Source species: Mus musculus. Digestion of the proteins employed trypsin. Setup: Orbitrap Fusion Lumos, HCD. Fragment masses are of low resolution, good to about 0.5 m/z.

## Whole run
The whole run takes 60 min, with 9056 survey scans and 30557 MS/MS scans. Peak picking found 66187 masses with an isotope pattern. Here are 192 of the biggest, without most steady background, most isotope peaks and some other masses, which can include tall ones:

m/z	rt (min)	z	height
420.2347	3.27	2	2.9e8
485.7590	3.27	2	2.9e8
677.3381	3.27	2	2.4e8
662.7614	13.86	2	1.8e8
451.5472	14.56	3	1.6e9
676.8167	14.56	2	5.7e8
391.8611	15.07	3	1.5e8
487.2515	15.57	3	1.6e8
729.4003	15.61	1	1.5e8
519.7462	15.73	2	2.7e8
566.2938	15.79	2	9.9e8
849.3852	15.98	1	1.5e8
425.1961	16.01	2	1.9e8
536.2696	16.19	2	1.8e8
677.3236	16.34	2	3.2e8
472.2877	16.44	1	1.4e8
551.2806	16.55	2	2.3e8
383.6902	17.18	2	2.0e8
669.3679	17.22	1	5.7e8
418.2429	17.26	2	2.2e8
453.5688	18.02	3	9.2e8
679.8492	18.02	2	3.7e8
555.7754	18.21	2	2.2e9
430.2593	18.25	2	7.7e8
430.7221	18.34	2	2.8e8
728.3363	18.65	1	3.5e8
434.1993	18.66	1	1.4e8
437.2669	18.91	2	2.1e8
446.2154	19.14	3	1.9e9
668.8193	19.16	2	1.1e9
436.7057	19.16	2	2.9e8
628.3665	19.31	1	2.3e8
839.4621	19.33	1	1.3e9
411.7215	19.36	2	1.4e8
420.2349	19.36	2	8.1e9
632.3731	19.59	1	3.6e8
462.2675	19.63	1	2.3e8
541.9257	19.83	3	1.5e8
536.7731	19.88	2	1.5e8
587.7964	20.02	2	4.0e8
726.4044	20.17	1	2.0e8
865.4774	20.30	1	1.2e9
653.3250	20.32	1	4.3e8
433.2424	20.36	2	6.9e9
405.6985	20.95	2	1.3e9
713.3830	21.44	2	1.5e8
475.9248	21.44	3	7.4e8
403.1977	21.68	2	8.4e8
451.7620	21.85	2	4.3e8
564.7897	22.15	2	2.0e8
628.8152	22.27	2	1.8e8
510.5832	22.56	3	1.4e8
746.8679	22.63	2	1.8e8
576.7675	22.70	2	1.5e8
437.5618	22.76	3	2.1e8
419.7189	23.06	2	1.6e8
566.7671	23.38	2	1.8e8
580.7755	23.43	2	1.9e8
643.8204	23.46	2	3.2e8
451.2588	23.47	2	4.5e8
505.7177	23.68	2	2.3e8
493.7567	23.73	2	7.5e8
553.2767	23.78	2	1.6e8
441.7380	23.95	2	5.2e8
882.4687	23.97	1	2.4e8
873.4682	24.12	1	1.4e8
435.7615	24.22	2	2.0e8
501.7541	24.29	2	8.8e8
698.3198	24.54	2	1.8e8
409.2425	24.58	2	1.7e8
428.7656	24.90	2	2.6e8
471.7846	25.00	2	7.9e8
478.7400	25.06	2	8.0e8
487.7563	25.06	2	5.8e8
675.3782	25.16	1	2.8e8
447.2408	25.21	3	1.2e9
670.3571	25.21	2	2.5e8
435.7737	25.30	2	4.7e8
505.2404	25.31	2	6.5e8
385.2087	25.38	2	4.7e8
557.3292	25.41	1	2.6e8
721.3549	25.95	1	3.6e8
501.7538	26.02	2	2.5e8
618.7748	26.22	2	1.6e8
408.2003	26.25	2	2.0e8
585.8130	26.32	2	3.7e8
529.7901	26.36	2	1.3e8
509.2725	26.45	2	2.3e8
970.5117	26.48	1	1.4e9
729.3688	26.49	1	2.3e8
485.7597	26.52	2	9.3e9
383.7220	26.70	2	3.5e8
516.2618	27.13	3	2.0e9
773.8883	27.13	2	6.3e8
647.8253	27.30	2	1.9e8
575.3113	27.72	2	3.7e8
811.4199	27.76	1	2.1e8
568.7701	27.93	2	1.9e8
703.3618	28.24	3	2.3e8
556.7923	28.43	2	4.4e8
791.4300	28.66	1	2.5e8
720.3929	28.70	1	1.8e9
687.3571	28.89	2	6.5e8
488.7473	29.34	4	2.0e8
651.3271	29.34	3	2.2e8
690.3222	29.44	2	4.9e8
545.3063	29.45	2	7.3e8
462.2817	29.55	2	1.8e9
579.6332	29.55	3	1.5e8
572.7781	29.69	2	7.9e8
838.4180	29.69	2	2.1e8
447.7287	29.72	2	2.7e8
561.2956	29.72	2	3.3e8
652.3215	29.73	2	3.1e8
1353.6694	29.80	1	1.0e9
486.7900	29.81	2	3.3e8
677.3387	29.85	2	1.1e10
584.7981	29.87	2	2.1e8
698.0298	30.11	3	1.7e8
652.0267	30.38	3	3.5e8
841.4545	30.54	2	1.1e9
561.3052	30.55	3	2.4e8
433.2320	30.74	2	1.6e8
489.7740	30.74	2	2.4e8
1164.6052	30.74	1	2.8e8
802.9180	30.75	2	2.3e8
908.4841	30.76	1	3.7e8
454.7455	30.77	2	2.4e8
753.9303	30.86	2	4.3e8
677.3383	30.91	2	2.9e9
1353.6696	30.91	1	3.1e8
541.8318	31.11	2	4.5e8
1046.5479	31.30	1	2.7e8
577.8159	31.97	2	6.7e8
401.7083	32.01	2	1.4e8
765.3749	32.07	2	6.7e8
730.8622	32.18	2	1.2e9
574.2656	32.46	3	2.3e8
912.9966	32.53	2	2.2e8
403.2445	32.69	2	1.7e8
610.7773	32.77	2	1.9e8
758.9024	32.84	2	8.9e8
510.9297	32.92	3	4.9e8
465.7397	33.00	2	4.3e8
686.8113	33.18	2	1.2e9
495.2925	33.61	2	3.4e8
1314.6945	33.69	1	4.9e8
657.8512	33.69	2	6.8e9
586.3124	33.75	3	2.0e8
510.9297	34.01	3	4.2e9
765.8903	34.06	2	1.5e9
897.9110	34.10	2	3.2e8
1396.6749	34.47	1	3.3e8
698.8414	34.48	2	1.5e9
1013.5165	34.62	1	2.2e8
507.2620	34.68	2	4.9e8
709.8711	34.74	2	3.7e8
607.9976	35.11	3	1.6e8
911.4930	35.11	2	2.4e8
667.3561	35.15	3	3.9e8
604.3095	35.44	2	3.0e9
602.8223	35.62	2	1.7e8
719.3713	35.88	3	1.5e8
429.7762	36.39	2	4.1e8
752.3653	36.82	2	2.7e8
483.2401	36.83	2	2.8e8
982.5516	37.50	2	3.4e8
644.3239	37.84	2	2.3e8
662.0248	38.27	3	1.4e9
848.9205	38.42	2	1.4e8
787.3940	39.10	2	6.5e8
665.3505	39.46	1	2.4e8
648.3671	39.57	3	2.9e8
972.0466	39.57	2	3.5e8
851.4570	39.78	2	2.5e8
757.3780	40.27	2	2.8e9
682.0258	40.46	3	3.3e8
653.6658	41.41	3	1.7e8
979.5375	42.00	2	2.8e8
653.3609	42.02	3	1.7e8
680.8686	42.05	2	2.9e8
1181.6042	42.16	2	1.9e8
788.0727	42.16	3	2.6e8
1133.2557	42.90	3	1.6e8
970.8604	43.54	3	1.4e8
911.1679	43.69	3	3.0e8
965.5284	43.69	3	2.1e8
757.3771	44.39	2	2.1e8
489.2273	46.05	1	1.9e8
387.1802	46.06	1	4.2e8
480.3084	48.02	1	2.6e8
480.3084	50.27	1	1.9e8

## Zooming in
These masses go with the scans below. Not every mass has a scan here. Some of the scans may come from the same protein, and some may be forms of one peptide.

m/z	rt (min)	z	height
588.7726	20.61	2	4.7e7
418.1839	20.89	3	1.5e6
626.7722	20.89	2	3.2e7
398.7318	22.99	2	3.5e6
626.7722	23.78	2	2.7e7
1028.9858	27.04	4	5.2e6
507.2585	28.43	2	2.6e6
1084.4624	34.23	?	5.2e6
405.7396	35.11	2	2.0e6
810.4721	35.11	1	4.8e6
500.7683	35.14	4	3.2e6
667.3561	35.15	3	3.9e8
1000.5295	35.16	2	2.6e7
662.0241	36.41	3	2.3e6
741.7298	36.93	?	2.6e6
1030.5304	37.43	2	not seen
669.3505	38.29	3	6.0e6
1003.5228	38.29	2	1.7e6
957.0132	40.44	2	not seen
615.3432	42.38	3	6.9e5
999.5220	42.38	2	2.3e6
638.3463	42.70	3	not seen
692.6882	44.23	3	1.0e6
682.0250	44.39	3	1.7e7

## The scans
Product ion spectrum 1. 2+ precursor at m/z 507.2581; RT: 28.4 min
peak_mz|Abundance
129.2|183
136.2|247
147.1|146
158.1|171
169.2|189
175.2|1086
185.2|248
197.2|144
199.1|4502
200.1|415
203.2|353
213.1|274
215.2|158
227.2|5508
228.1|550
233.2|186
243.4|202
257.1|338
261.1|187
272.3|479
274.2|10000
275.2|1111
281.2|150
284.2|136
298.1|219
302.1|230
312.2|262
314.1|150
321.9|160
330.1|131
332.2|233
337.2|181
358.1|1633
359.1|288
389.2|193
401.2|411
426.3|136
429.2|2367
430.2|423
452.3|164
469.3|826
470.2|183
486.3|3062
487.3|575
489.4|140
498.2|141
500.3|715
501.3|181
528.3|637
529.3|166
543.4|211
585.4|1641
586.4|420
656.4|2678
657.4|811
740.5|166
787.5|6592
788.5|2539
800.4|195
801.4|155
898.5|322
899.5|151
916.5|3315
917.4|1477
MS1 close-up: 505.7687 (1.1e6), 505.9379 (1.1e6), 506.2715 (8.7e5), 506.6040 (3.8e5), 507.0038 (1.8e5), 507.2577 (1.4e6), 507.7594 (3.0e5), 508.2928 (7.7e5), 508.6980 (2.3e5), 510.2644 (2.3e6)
Sequences that fit:
#1 PEMAVPDVR	99%
Protein: Periaxin (Prx, O55103)
Assigned peaks:
y_1: 175.2
y_2: 274.2
y_4: 486.3
y_5: 585.4
y_6: 656.4
y_7: 787.5
y_8: 916.5
b_2: 227.2
b_3: 358.1
b_4: 429.2
b_5: 528.3
y_2-NH3: 257.1
y_4-NH3: 469.3
y_8-H2O: 898.5
a_2: 199.1
a_4: 401.2
a_5: 500.3
b_3 iso1: 359.1
b_4 iso1: 430.2
y_4-NH3 iso1: 470.2
y_4 iso1: 487.3
b_5 iso1: 529.3
y_5 iso1: 586.4
y_6 iso1: 657.4
y_7 iso1: 788.5
y_8 iso1: 917.4

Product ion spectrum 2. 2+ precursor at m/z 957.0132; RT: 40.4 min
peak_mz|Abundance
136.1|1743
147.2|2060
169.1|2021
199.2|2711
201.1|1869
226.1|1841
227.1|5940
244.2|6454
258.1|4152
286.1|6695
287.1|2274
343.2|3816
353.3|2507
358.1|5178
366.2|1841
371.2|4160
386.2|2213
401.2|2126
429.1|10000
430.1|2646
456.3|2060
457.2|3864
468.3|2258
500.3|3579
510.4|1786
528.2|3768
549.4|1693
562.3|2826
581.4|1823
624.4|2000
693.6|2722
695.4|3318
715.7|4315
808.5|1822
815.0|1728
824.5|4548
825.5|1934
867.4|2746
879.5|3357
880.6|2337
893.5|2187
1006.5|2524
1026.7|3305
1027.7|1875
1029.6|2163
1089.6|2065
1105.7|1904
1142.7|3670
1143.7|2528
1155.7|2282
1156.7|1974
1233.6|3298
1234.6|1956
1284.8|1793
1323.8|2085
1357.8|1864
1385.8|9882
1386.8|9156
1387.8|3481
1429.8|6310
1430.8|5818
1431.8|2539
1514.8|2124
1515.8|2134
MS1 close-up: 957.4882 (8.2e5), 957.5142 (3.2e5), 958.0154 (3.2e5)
Sequences that fit:
#1 PEMAVPDVHLPELQLPK	90%
Protein: Periaxin (Prx, O55103)
Assigned peaks:
y_1: 147.2
y_2: 244.2
y_7: 824.5
y_12: 1385.8
y_12^2: 693.6
b_2: 227.1
b_3: 358.1
b_4: 429.1
b_5: 528.2
b_10: 1089.6
y_2-H2O: 226.1
y_4-NH3: 468.3
y_5-NH3: 581.4
y_10-H2O: 1155.7
a_2: 199.2
a_4: 401.2
a_5: 500.3
b_4 iso1: 430.1
y_7 iso1: 825.5
y_12 iso1: 1386.8

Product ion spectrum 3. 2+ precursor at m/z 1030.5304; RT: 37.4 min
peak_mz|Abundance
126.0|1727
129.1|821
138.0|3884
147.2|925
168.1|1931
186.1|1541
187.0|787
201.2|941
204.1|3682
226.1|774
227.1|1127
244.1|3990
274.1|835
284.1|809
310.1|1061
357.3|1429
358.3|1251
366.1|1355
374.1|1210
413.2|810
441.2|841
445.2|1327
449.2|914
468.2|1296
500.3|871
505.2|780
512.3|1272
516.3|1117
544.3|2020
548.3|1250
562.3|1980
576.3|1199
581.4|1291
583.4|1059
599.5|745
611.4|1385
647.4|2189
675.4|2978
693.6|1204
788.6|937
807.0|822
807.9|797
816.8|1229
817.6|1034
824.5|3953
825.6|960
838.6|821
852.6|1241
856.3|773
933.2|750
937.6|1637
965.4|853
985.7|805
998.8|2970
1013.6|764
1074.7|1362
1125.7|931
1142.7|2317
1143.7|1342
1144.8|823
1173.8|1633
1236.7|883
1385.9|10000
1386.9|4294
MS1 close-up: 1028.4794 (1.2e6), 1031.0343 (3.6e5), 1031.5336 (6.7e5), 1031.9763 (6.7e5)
Compared with scan 2, the neutral mass is about 147.03 Da heavier. The peaks in common include that scan's y_1, y_2, y_7, y_12 and y_12^2. Moved by the same mass: scan 2's b_3 to 505.2 (b_4 here), b_4 to 576.3 (b_5 here), b_5 to 675.4 (b_6 here), b_10 to 1236.7 (b_11 here).
Sequences that fit:
#1 MPEM(+15.99)AVPDVHLPELQLPK	85%
#2 M(+15.99)PEMAVPDVHLPELQLPK	15%
The doubt is over which residue is modified.
Protein: Periaxin (Prx, O55103)
Assigned peaks (top candidate):
y_1: 147.2
y_2: 244.1
y_3: 357.3
y_7: 824.5
y_8: 937.6
y_9: 1074.7
y_10: 1173.8
y_12: 1385.9
y_12^2: 693.6
b_4: 505.2
b_5: 576.3
b_6: 675.4
b_10^2: 562.3
b_11: 1236.7
b_14^2: 788.6
y_1-H2O: 129.1
y_2-H2O: 226.1
y_5-NH3: 581.4
a_2: 201.2
a_5: 548.3
a_6: 647.4
y_7 iso1: 825.6
y_12 iso1: 1386.9

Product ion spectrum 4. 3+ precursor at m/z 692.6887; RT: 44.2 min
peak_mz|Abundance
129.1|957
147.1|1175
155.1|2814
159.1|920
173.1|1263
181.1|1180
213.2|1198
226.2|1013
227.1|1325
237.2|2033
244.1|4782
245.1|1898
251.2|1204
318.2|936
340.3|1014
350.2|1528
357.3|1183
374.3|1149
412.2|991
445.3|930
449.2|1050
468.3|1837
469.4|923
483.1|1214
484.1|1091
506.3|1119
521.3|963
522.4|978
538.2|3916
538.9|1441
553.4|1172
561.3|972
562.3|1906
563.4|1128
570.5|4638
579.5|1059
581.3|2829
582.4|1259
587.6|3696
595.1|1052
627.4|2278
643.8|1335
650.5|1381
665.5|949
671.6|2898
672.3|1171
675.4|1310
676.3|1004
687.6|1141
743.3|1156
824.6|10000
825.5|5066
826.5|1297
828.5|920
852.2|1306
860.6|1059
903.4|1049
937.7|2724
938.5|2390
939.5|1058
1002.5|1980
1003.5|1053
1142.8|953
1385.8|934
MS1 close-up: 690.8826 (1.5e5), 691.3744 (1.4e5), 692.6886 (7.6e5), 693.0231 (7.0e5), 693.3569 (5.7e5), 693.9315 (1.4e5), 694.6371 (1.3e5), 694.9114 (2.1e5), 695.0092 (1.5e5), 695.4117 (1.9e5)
Compared with scan 3, the neutral mass is about 16.00 Da heavier. Shared peaks include that scan's y_1, y_2, y_3, y_7, y_8 and y_12. Shifted by that mass, divided by the ion's charge: scan 3's b_4 to 521.3, b_10^2 to 570.5.
Sequences that fit:
#1 M(+15.99)PEM(+15.99)AVPDVHLPELQLPK	99%
Protein: Periaxin (Prx, O55103)
Assigned peaks:
y_1: 147.1
y_2: 244.1
y_3: 357.3
y_7: 824.6
y_8: 937.7
y_9^2: 538.2
y_10^2: 587.6
y_12: 1385.8
y_13^2: 743.3
y_15^2: 852.2
b_3: 374.3
b_4: 521.3
b_8: 903.4
b_9: 1002.5
b_10^2: 570.5
b_12^2: 675.4
b_15^2: 860.6
y_3-NH3: 340.3
y_4-NH3: 468.3
b_10-H2O^2: 561.3
b_2-H2O or y_2-NH3: 227.1
y_7 iso1: 825.5
b_9 iso1: 1003.5

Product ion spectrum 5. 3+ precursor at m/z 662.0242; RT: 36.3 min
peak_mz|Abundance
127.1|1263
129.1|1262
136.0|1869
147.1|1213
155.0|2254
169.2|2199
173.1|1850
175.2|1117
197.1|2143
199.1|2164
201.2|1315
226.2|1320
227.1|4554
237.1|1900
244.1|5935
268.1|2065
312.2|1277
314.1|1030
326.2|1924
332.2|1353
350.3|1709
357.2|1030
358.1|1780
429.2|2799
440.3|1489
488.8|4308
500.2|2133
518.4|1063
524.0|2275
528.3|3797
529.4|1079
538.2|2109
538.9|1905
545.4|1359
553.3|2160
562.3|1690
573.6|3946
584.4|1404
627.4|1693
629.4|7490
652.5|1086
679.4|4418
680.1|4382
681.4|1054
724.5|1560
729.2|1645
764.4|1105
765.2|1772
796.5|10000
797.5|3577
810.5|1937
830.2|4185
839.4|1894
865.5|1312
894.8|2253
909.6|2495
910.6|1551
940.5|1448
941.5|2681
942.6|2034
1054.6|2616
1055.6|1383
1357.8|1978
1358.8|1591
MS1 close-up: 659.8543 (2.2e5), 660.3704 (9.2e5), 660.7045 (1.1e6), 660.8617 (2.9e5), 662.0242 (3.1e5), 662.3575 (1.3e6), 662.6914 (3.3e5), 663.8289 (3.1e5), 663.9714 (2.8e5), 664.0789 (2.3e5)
Sequences that fit:
#1 VPEMAVPDVHLPDVQLPK	99%
Protein: Periaxin (Prx, O55103)
Assigned peaks:
y_1: 147.1
y_2: 244.1
y_3: 357.2
y_5: 584.4
y_6^2: 350.3
y_7: 796.5
y_8: 909.6
y_9^2: 524.0
y_10^2: 573.6
y_12: 1357.8
y_12^2: 679.4
y_13^2: 729.2
y_14^2: 764.4
y_15^2: 830.2
y_16^2: 894.8
y_17^3: 629.4
b_2: 197.1
b_3: 326.2
b_5: 528.3
b_6: 627.4
b_7: 724.5
b_8: 839.4
b_10^2: 538.2
y_1-H2O: 129.1
y_2-H2O: 226.2
y_2-NH3: 227.1
y_6-H2O: 681.4
a_2: 169.2
b_5 iso1: 529.4
y_7 iso1: 797.5
y_8 iso1: 910.6
y_12 iso1: 1358.8

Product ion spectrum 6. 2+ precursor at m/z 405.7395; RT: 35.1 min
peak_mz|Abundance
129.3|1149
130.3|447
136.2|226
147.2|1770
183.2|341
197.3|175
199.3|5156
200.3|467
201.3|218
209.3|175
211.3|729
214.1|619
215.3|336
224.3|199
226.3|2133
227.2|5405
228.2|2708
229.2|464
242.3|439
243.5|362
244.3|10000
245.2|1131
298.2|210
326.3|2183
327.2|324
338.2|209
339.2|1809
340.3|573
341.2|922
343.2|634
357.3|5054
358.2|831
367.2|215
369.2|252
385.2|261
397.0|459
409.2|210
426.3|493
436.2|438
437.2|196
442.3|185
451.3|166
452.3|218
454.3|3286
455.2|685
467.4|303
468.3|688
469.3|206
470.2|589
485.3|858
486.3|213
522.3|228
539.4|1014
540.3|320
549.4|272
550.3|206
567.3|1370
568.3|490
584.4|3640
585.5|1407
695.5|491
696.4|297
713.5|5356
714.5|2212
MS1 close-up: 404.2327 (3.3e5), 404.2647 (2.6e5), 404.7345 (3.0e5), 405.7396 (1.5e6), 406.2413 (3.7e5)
Sequences that fit:
#1 PEVQLPK	99%
Protein: Periaxin (Prx, O55103)
Assigned peaks:
y_1: 147.2
y_2: 244.3
y_3: 357.3
y_4: 485.3
y_5: 584.4
y_6: 713.5
b_2: 227.2
b_3: 326.3
b_4: 454.3
b_5: 567.3
y_2-H2O: 226.3
y_3-H2O: 339.2
y_4-H2O: 467.4
y_4-NH3: 468.3
y_6-H2O: 695.5
b_4-H2O: 436.2
b_5-H2O: 549.4
a_2: 199.3
a_3: 298.2
a_4: 426.3
a_5: 539.4
y_3 iso1: 358.2
b_4 iso1: 455.2
y_4-NH3 iso1: 469.3
y_4 iso1: 486.3
b_5 iso1: 568.3
y_5 iso1: 585.5
y_6 iso1: 714.5

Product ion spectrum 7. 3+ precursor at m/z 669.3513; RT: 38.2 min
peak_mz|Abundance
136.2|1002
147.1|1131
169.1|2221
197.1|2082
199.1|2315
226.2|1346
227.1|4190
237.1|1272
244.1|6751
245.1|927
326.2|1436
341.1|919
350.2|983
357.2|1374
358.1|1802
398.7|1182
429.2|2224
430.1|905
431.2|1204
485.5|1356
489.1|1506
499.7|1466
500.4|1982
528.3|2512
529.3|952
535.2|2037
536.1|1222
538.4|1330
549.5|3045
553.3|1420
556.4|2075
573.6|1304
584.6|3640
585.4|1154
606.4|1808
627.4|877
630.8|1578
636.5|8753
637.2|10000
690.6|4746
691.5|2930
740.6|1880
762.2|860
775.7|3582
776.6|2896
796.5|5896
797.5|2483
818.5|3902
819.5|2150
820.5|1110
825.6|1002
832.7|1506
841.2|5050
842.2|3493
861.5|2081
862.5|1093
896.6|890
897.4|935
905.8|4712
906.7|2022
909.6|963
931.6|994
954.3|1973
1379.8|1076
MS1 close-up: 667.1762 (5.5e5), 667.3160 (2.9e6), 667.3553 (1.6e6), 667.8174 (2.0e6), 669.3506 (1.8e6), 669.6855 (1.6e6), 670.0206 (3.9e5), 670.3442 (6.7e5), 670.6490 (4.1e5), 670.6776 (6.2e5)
Compared with scan 5, the neutral mass is about 21.98 Da heavier. Shared peaks include that scan's b_6, y_1, y_2, y_3, y_5, y_7, y_8 and y_10^2. Moved by the same mass, divided by the ion's charge: scan 5's b_8 to 861.5, b_10^2 to 549.5, y_12 to 1379.8, y_12^2 to 690.6, y_14^2 to 775.7.
Sequences that fit:
#1 VPEMAVPDVHLPDVQLPK with a sodium ion in place of a proton (+21.982 Da); the site is not settled	90%
Protein: Periaxin (Prx, O55103)
Assigned peaks:
y_1: 147.1
y_2: 244.1
y_3: 357.2
y_4: 485.5
y_5: 584.6
y_7: 796.5
y_8: 909.6
y_10^2: 573.6
y_12: 1379.8
y_12^2: 690.6
y_14^2: 775.7
y_15^2: 841.2
y_16^2: 905.8
y_17^2: 954.3
y_17^3: 636.5
b_2: 197.1
b_3: 326.2
b_5: 528.3
b_6: 627.4
b_8: 861.5
b_10^2: 549.5
b_15^2: 825.6
y_2-H2O: 226.2
y_16-H2O^2: 896.6
a_2: 169.1
b_5 iso1: 529.3
y_5 iso1: 585.4
y_7 iso1: 797.5
b_8 iso1: 862.5

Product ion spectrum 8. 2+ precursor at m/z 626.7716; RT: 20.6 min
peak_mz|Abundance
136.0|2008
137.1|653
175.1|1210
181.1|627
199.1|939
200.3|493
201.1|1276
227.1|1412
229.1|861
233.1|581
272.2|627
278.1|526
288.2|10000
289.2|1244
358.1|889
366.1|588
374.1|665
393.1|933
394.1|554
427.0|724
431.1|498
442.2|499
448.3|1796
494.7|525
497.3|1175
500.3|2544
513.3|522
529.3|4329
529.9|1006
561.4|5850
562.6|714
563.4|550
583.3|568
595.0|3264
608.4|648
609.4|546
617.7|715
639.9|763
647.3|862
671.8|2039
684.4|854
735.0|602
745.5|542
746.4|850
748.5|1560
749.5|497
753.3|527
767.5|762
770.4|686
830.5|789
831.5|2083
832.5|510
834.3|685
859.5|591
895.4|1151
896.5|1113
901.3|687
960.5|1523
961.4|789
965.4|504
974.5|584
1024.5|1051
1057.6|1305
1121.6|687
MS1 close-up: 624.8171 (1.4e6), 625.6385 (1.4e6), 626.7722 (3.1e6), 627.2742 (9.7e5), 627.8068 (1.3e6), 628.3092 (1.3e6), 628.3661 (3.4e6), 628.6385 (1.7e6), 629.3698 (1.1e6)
Sequences that fit:
#1 MPEM(+15.99)TM(+15.99)PDIR	99%
Protein: Periaxin (Prx, O55103)
Assigned peaks:
y_1: 175.1
y_2: 288.2
y_4: 500.3
y_5: 647.3
y_6: 748.5
y_7: 895.4
y_7^2: 448.3
y_8: 1024.5
y_9: 1121.6
y_9^2: 561.4
b_2: 229.1
b_3: 358.1
b_6: 753.3
b_8: 965.4
a_2: 201.1
precursor-H2O^2: 617.7
y_6 iso1: 749.5

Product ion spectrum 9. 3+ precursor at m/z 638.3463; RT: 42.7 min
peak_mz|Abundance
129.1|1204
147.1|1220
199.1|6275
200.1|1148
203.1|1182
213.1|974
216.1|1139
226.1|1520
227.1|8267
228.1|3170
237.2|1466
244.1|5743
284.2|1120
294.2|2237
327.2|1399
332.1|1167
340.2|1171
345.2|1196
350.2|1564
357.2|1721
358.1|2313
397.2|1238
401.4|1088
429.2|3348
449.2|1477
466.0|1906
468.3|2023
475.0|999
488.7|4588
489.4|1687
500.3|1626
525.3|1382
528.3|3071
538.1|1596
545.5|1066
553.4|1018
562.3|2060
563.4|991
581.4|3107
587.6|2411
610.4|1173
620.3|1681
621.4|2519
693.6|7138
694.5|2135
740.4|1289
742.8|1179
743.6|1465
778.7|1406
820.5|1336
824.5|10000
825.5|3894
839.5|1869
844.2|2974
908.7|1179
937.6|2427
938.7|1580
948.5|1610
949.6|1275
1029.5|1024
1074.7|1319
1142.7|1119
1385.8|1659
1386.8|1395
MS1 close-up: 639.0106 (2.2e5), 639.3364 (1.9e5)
The same neutral mass as scan 2, at another charge, but 2 min later. The peaks in common include scan 2's b_3, b_4, b_5, y_1, y_2, y_7, y_12 and y_12^2.
Sequences that fit:
#1 PEMAVPDVHLPELQLPK	99%
Protein: Periaxin (Prx, O55103)
Assigned peaks:
y_1: 147.1
y_2: 244.1
y_3: 357.2
y_7: 824.5
y_8: 937.6
y_9: 1074.7
y_9^2: 538.1
y_10^2: 587.6
y_12: 1385.8
y_12^2: 693.6
y_14^2: 778.7
y_15^2: 844.2
y_16^2: 908.7
b_2: 227.1
b_3: 358.1
b_4: 429.2
b_5: 528.3
b_7: 740.4
b_8: 839.5
b_9^2: 488.7
b_10^2: 545.5
y_1-H2O: 129.1
y_2-H2O: 226.1
y_4-NH3: 468.3
y_5-NH3: 581.4
a_2: 199.1
b_3-H2O or y_3-NH3: 340.2
y_7 iso1: 825.5
y_8 iso1: 938.7
y_12 iso1: 1386.8

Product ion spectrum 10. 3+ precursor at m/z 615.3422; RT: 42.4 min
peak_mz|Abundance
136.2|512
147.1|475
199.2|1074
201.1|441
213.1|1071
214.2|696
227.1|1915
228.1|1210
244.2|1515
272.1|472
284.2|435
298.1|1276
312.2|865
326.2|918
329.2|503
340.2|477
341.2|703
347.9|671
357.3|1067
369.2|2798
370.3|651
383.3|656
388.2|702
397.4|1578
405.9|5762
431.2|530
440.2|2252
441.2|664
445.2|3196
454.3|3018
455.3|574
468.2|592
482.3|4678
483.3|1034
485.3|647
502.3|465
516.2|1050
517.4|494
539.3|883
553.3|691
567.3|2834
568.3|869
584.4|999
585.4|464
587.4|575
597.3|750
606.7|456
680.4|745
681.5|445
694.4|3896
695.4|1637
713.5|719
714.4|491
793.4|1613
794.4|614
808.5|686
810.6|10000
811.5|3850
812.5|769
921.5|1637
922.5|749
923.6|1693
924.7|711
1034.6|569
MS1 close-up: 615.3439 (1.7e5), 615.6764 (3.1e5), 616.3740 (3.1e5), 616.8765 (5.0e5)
Against scan 6, this peptide measures about 1033.54 Da heavier. The peaks in common include scan 6's b_2, y_1, y_2, y_3, y_4, y_5 and y_6.
Sequences that fit:
#1 PEAAIPDVQLPEVQLPK	99%
Protein: Periaxin (Prx, O55103)
Assigned peaks:
y_1: 147.1
y_2: 244.2
y_3: 357.3
y_4: 485.3
y_5: 584.4
y_6: 713.5
y_7: 810.6
y_7^2: 405.9
y_8: 923.6
b_2: 227.1
b_3: 298.1
b_4: 369.2
b_5: 482.3
b_7: 694.4
b_8: 793.4
b_8^2: 397.4
b_9: 921.5
b_13^2: 680.4
b_8-H2O^2: 388.2
a_2: 199.2
a_4: 341.2
b_4 iso1: 370.3
b_5 iso1: 483.3
y_5 iso1: 585.4
b_7 iso1: 695.4
b_8 iso1: 794.4
y_7 iso1: 811.5
b_9 iso1: 922.5
y_8 iso1: 924.7

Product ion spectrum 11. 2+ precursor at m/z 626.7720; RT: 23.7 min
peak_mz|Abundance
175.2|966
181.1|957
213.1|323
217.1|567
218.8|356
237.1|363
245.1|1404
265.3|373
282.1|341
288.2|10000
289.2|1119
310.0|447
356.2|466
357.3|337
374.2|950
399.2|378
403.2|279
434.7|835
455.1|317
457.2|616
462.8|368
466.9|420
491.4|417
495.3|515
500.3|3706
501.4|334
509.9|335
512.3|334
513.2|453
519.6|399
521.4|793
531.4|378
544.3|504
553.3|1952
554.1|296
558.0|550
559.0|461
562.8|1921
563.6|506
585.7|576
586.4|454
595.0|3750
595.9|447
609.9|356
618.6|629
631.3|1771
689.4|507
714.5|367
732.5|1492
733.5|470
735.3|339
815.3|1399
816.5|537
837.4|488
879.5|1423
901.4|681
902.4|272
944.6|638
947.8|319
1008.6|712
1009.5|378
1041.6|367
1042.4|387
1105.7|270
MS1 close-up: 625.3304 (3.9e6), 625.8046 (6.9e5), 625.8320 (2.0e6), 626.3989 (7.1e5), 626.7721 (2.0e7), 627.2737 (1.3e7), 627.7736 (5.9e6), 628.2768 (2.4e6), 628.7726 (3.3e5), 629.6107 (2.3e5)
Same precursor as scan 8, but 3 min later. A modification may sit on another residue here, which would move the fragments between the two sites. Shared peaks include scan 8's y_1, y_2 and y_4.
Sequences that fit:
#1 M(+15.99)PEM(+15.99)TMPDIR	99%
Protein: Periaxin (Prx, O55103)
Assigned peaks:
y_1: 175.2
y_2: 288.2
y_3: 403.2
y_4: 500.3
y_5: 631.3
y_6: 732.5
y_7: 879.5
y_8: 1008.6
y_9: 1105.7
y_9^2: 553.3
b_2: 245.1
b_3: 374.2
y_6-H2O: 714.5
b_3-H2O: 356.2
b_6-H2O: 735.3
a_2: 217.1
y_4 iso1: 501.4
y_6 iso1: 733.5
y_8 iso1: 1009.5

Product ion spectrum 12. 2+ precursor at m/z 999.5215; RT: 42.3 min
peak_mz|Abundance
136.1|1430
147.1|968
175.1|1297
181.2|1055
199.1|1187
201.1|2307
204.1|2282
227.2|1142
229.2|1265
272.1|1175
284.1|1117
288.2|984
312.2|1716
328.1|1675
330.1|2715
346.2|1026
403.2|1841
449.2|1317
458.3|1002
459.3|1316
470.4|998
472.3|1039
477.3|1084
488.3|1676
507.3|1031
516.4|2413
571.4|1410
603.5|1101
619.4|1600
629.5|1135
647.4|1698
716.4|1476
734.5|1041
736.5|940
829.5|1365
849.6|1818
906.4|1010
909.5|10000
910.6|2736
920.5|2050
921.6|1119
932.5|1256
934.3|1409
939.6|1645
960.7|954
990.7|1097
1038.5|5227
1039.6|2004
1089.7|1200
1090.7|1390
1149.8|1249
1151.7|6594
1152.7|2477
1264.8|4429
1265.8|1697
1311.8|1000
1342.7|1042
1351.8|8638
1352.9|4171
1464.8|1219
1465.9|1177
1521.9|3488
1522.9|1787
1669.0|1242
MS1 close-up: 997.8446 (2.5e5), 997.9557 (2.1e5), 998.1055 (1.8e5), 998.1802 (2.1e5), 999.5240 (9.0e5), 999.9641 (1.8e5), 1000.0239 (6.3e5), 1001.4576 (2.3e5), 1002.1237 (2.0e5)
Sequences that fit:
#1 MPTFGLSLLEPRPSGPEAV	99%
Protein: Periaxin (Prx, O55103)
Assigned peaks:
y_5: 472.3
y_9: 909.5
y_10: 1038.5
y_11: 1151.7
y_12: 1264.8
y_13: 1351.8
y_14: 1464.8
y_15: 1521.9
y_16: 1669.0
y_18^2: 934.3
b_2: 229.2
b_3: 330.1
b_4: 477.3
b_6: 647.4
b_7: 734.5
b_9: 960.7
b_10: 1089.7
b_12: 1342.7
b_3-H2O: 312.2
b_4-H2O: 459.3
b_5-H2O: 516.4
b_6-H2O: 629.5
b_7-H2O: 716.4
b_8-H2O: 829.5
a_2: 201.1
a_4: 449.2
a_6: 619.4
precursor-H2O^2: 990.7
y_9 iso1: 910.6
y_10 iso1: 1039.6
y_11 iso1: 1152.7
y_12 iso1: 1265.8
y_13 iso1: 1352.9
y_14 iso1: 1465.9
y_15 iso1: 1522.9

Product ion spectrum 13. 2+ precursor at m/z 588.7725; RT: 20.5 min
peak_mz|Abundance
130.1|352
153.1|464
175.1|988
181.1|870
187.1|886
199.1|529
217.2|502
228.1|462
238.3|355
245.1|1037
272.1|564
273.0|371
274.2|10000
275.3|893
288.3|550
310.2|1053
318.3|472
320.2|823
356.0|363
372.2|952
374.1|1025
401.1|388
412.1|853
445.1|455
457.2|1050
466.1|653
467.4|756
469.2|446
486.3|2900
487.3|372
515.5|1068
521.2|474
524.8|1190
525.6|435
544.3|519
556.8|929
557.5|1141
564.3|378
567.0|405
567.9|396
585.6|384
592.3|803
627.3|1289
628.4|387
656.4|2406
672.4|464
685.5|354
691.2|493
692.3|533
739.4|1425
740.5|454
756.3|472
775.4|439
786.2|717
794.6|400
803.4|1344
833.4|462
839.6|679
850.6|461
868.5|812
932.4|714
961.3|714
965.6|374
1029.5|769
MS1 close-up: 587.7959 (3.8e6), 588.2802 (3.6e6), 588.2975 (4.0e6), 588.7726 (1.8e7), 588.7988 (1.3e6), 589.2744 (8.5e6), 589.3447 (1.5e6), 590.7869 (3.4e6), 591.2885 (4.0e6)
Compared with scan 1, this peptide measures about 163.03 Da heavier. Recurring here: that scan's y_1, y_2, y_4 and y_6. Moved by the same mass: scan 1's b_3 to 521.2 (b_4 here), b_4 to 592.3 (b_5 here), b_5 to 691.2 (b_6 here).
Sequences that fit:
#1 M(+15.99)PEM(+15.99)AVPDVR	99%
Protein: Periaxin (Prx, O55103)
Assigned peaks:
y_1: 175.1
y_2: 274.2
y_4: 486.3
y_6: 656.4
y_7: 803.4
y_8: 932.4
y_9: 1029.5
y_9^2: 515.5
b_2: 245.1
b_3: 374.1
b_4: 521.2
b_5: 592.3
b_6: 691.2
y_3-NH3: 372.2
y_4-NH3: 469.2
a_2: 217.2
a_5: 564.3
y_4 iso1: 487.3

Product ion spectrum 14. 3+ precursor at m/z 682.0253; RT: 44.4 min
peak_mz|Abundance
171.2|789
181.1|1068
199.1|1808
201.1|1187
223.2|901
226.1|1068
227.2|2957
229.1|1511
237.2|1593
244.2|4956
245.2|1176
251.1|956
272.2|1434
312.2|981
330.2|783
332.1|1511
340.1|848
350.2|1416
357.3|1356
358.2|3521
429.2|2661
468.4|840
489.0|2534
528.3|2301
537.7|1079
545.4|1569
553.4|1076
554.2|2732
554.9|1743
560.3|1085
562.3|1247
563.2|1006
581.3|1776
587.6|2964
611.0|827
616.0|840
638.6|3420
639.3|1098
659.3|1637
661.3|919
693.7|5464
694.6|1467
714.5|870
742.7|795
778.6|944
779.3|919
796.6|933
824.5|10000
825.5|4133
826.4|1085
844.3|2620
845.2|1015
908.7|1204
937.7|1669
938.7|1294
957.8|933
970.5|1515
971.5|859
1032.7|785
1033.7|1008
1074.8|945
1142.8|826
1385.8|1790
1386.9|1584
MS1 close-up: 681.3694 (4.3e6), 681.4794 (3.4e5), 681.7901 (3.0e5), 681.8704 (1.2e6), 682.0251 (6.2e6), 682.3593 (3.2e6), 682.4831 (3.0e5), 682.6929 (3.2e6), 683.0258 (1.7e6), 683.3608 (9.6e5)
Compared with scan 3, this peptide measures about 15.99 Da lighter. Recurring here: that scan's y_2, y_3, y_7, y_8, y_9, y_12 and y_12^2. Moved by the same mass, divided by the ion's charge: that scan's b_5 to 560.3, b_6 to 659.3, b_10^2 to 554.2.
Sequences that fit:
#1 MPEMAVPDVHLPELQLPK	99%
Protein: Periaxin (Prx, O55103)
Assigned peaks:
y_2: 244.2
y_3: 357.3
y_7: 824.5
y_8: 937.7
y_9: 1074.8
y_9^2: 537.7
y_10^2: 587.6
y_12: 1385.8
y_12^2: 693.7
y_13^2: 742.7
y_14^2: 778.6
y_16^2: 908.7
y_17^3: 638.6
b_2: 229.1
b_3: 358.2
b_5: 560.3
b_6: 659.3
b_9: 970.5
b_10^2: 554.2
b_11^2: 611.0
y_2-H2O: 226.1
y_2-NH3: 227.2
b_3-H2O: 340.1
b_10-H2O^2: 545.4
a_2: 201.1
a_3: 330.2
y_15^2 or b_15^2: 844.3
y_7 iso1: 825.5
b_9 iso1: 971.5
y_12 iso1: 1386.9

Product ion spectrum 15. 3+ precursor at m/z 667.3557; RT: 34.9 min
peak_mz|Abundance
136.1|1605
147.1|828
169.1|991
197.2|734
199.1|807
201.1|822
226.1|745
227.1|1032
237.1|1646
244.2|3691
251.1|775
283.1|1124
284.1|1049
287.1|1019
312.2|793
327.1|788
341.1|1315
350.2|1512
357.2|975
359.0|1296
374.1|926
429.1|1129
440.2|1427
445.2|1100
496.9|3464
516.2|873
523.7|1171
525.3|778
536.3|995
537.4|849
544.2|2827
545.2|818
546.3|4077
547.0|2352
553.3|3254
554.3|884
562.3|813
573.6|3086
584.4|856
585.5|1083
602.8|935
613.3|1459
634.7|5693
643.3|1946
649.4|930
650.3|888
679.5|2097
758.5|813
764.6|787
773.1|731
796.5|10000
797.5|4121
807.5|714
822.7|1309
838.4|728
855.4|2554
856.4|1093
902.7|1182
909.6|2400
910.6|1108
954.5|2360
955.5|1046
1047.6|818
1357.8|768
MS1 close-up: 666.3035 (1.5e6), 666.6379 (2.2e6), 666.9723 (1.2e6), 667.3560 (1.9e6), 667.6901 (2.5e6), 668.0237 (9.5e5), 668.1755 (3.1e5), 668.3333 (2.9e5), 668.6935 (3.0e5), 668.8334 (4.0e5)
Relative to scan 5, the neutral mass is about 15.99 Da heavier. Recurring here: scan 5's y_5, y_7, y_8, y_9^2, y_10^2, y_12, y_12^2 and y_14^2. Shifted by that mass, divided by the ion's charge: that scan's b_5 to 544.2, b_6 to 643.3, b_8 to 855.4, b_10^2 to 546.3, y_16^2 to 902.7.
Sequences that fit:
#1 VPEM(+15.99)AVPDVHLPDVQLPK	99%
Protein: Periaxin (Prx, O55103)
Assigned peaks:
y_1: 147.1
y_2: 244.2
y_3: 357.2
y_5: 584.4
y_7: 796.5
y_8: 909.6
y_9^2: 523.7
y_10^2: 573.6
y_12: 1357.8
y_12^2: 679.5
y_14^2: 764.6
y_16^2: 902.7
y_17^3: 634.7
b_2: 197.2
b_5: 544.2
b_6: 643.3
b_8: 855.4
b_9: 954.5
b_10^2: 546.3
b_11^2: 602.8
b_14^2: 758.5
b_15^2: 822.7
y_2-H2O: 226.1
a_2: 169.1
a_4: 445.2
a_5: 516.2
b_5 iso1: 545.2
y_7 iso1: 797.5
b_8 iso1: 856.4
y_8 iso1: 910.6
b_9 iso1: 955.5

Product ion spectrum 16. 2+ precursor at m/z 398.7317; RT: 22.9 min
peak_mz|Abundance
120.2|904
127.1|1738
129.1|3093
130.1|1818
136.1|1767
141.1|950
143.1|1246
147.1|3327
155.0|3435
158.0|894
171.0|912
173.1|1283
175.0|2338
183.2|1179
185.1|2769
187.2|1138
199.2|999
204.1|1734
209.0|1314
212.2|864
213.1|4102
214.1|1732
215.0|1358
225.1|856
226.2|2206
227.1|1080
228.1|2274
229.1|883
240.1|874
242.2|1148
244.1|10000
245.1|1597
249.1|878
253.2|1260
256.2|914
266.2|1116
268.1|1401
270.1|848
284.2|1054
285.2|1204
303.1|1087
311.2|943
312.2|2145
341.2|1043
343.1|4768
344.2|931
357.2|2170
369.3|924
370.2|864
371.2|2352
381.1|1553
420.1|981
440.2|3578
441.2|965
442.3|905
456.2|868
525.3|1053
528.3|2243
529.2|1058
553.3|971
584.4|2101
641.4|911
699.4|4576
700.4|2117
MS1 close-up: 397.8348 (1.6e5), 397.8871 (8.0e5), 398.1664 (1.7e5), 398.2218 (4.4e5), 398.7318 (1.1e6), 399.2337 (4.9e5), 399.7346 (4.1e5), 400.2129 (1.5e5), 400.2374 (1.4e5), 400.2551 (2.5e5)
Compared with scan 5, this peptide measures about 1187.60 Da lighter. The peaks in common include that scan's y_1, y_2, y_3 and y_5.
Sequences that fit:
#1 PDVQLPK	99%
Protein: Periaxin (Prx, O55103)
Assigned peaks:
y_1: 147.1
y_2: 244.1
y_3: 357.2
y_5: 584.4
y_6: 699.4
b_2: 213.1
b_3: 312.2
b_4: 440.2
b_5: 553.3
y_1-H2O: 129.1
y_2-H2O: 226.2
a_2: 185.1
a_3: 284.2
b_4 iso1: 441.2
y_6 iso1: 700.4

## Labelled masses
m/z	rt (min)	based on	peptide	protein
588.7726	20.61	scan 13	M(+15.99)PEM(+15.99)AVPDVR	Prx
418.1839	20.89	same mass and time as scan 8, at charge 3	MPEM(+15.99)TM(+15.99)PDIR	Prx
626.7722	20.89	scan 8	MPEM(+15.99)TM(+15.99)PDIR	Prx
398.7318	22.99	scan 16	PDVQLPK	Prx
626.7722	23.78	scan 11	M(+15.99)PEM(+15.99)TMPDIR	Prx
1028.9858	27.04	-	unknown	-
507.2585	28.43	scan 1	PEMAVPDVR	Prx
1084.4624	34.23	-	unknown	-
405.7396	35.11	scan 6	PEVQLPK	Prx
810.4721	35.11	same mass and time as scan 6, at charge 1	PEVQLPK	Prx
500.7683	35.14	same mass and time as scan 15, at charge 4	VPEM(+15.99)AVPDVHLPDVQLPK	Prx
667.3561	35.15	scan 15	VPEM(+15.99)AVPDVHLPDVQLPK	Prx
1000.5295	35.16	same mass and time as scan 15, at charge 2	VPEM(+15.99)AVPDVHLPDVQLPK	Prx
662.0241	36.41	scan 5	VPEMAVPDVHLPDVQLPK	Prx
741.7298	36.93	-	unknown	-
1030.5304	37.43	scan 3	MPEM(+15.99)AVPDVHLPELQLPK (site uncertain)	Prx
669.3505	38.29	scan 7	VPEMAVPDVHLPDVQLPK + a sodium ion in place of a proton (+21.982 Da) (site open)	Prx
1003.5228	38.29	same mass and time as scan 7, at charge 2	VPEMAVPDVHLPDVQLPK, carrying a sodium ion in place of a proton (+21.982 Da) at an undetermined site	Prx
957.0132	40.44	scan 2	PEMAVPDVHLPELQLPK	Prx
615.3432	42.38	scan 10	PEAAIPDVQLPEVQLPK	Prx
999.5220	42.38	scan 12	MPTFGLSLLEPRPSGPEAV	Prx
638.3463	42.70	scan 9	PEMAVPDVHLPELQLPK	Prx
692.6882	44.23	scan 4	M(+15.99)PEM(+15.99)AVPDVHLPELQLPK	Prx
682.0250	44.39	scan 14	MPEMAVPDVHLPELQLPK	Prx

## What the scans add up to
- Scans 1, 2, 3, 4, 5, 6, 7, 8, 9, 10, 11, 12, 13, 14, 15 and 16: 10 peptides of Periaxin (Prx, O55103). These scans cover residues 393-411, 457-473, 524-530, 539-556, 571-579, 596-613, 622-631 and 648-657 of its 1391 residues.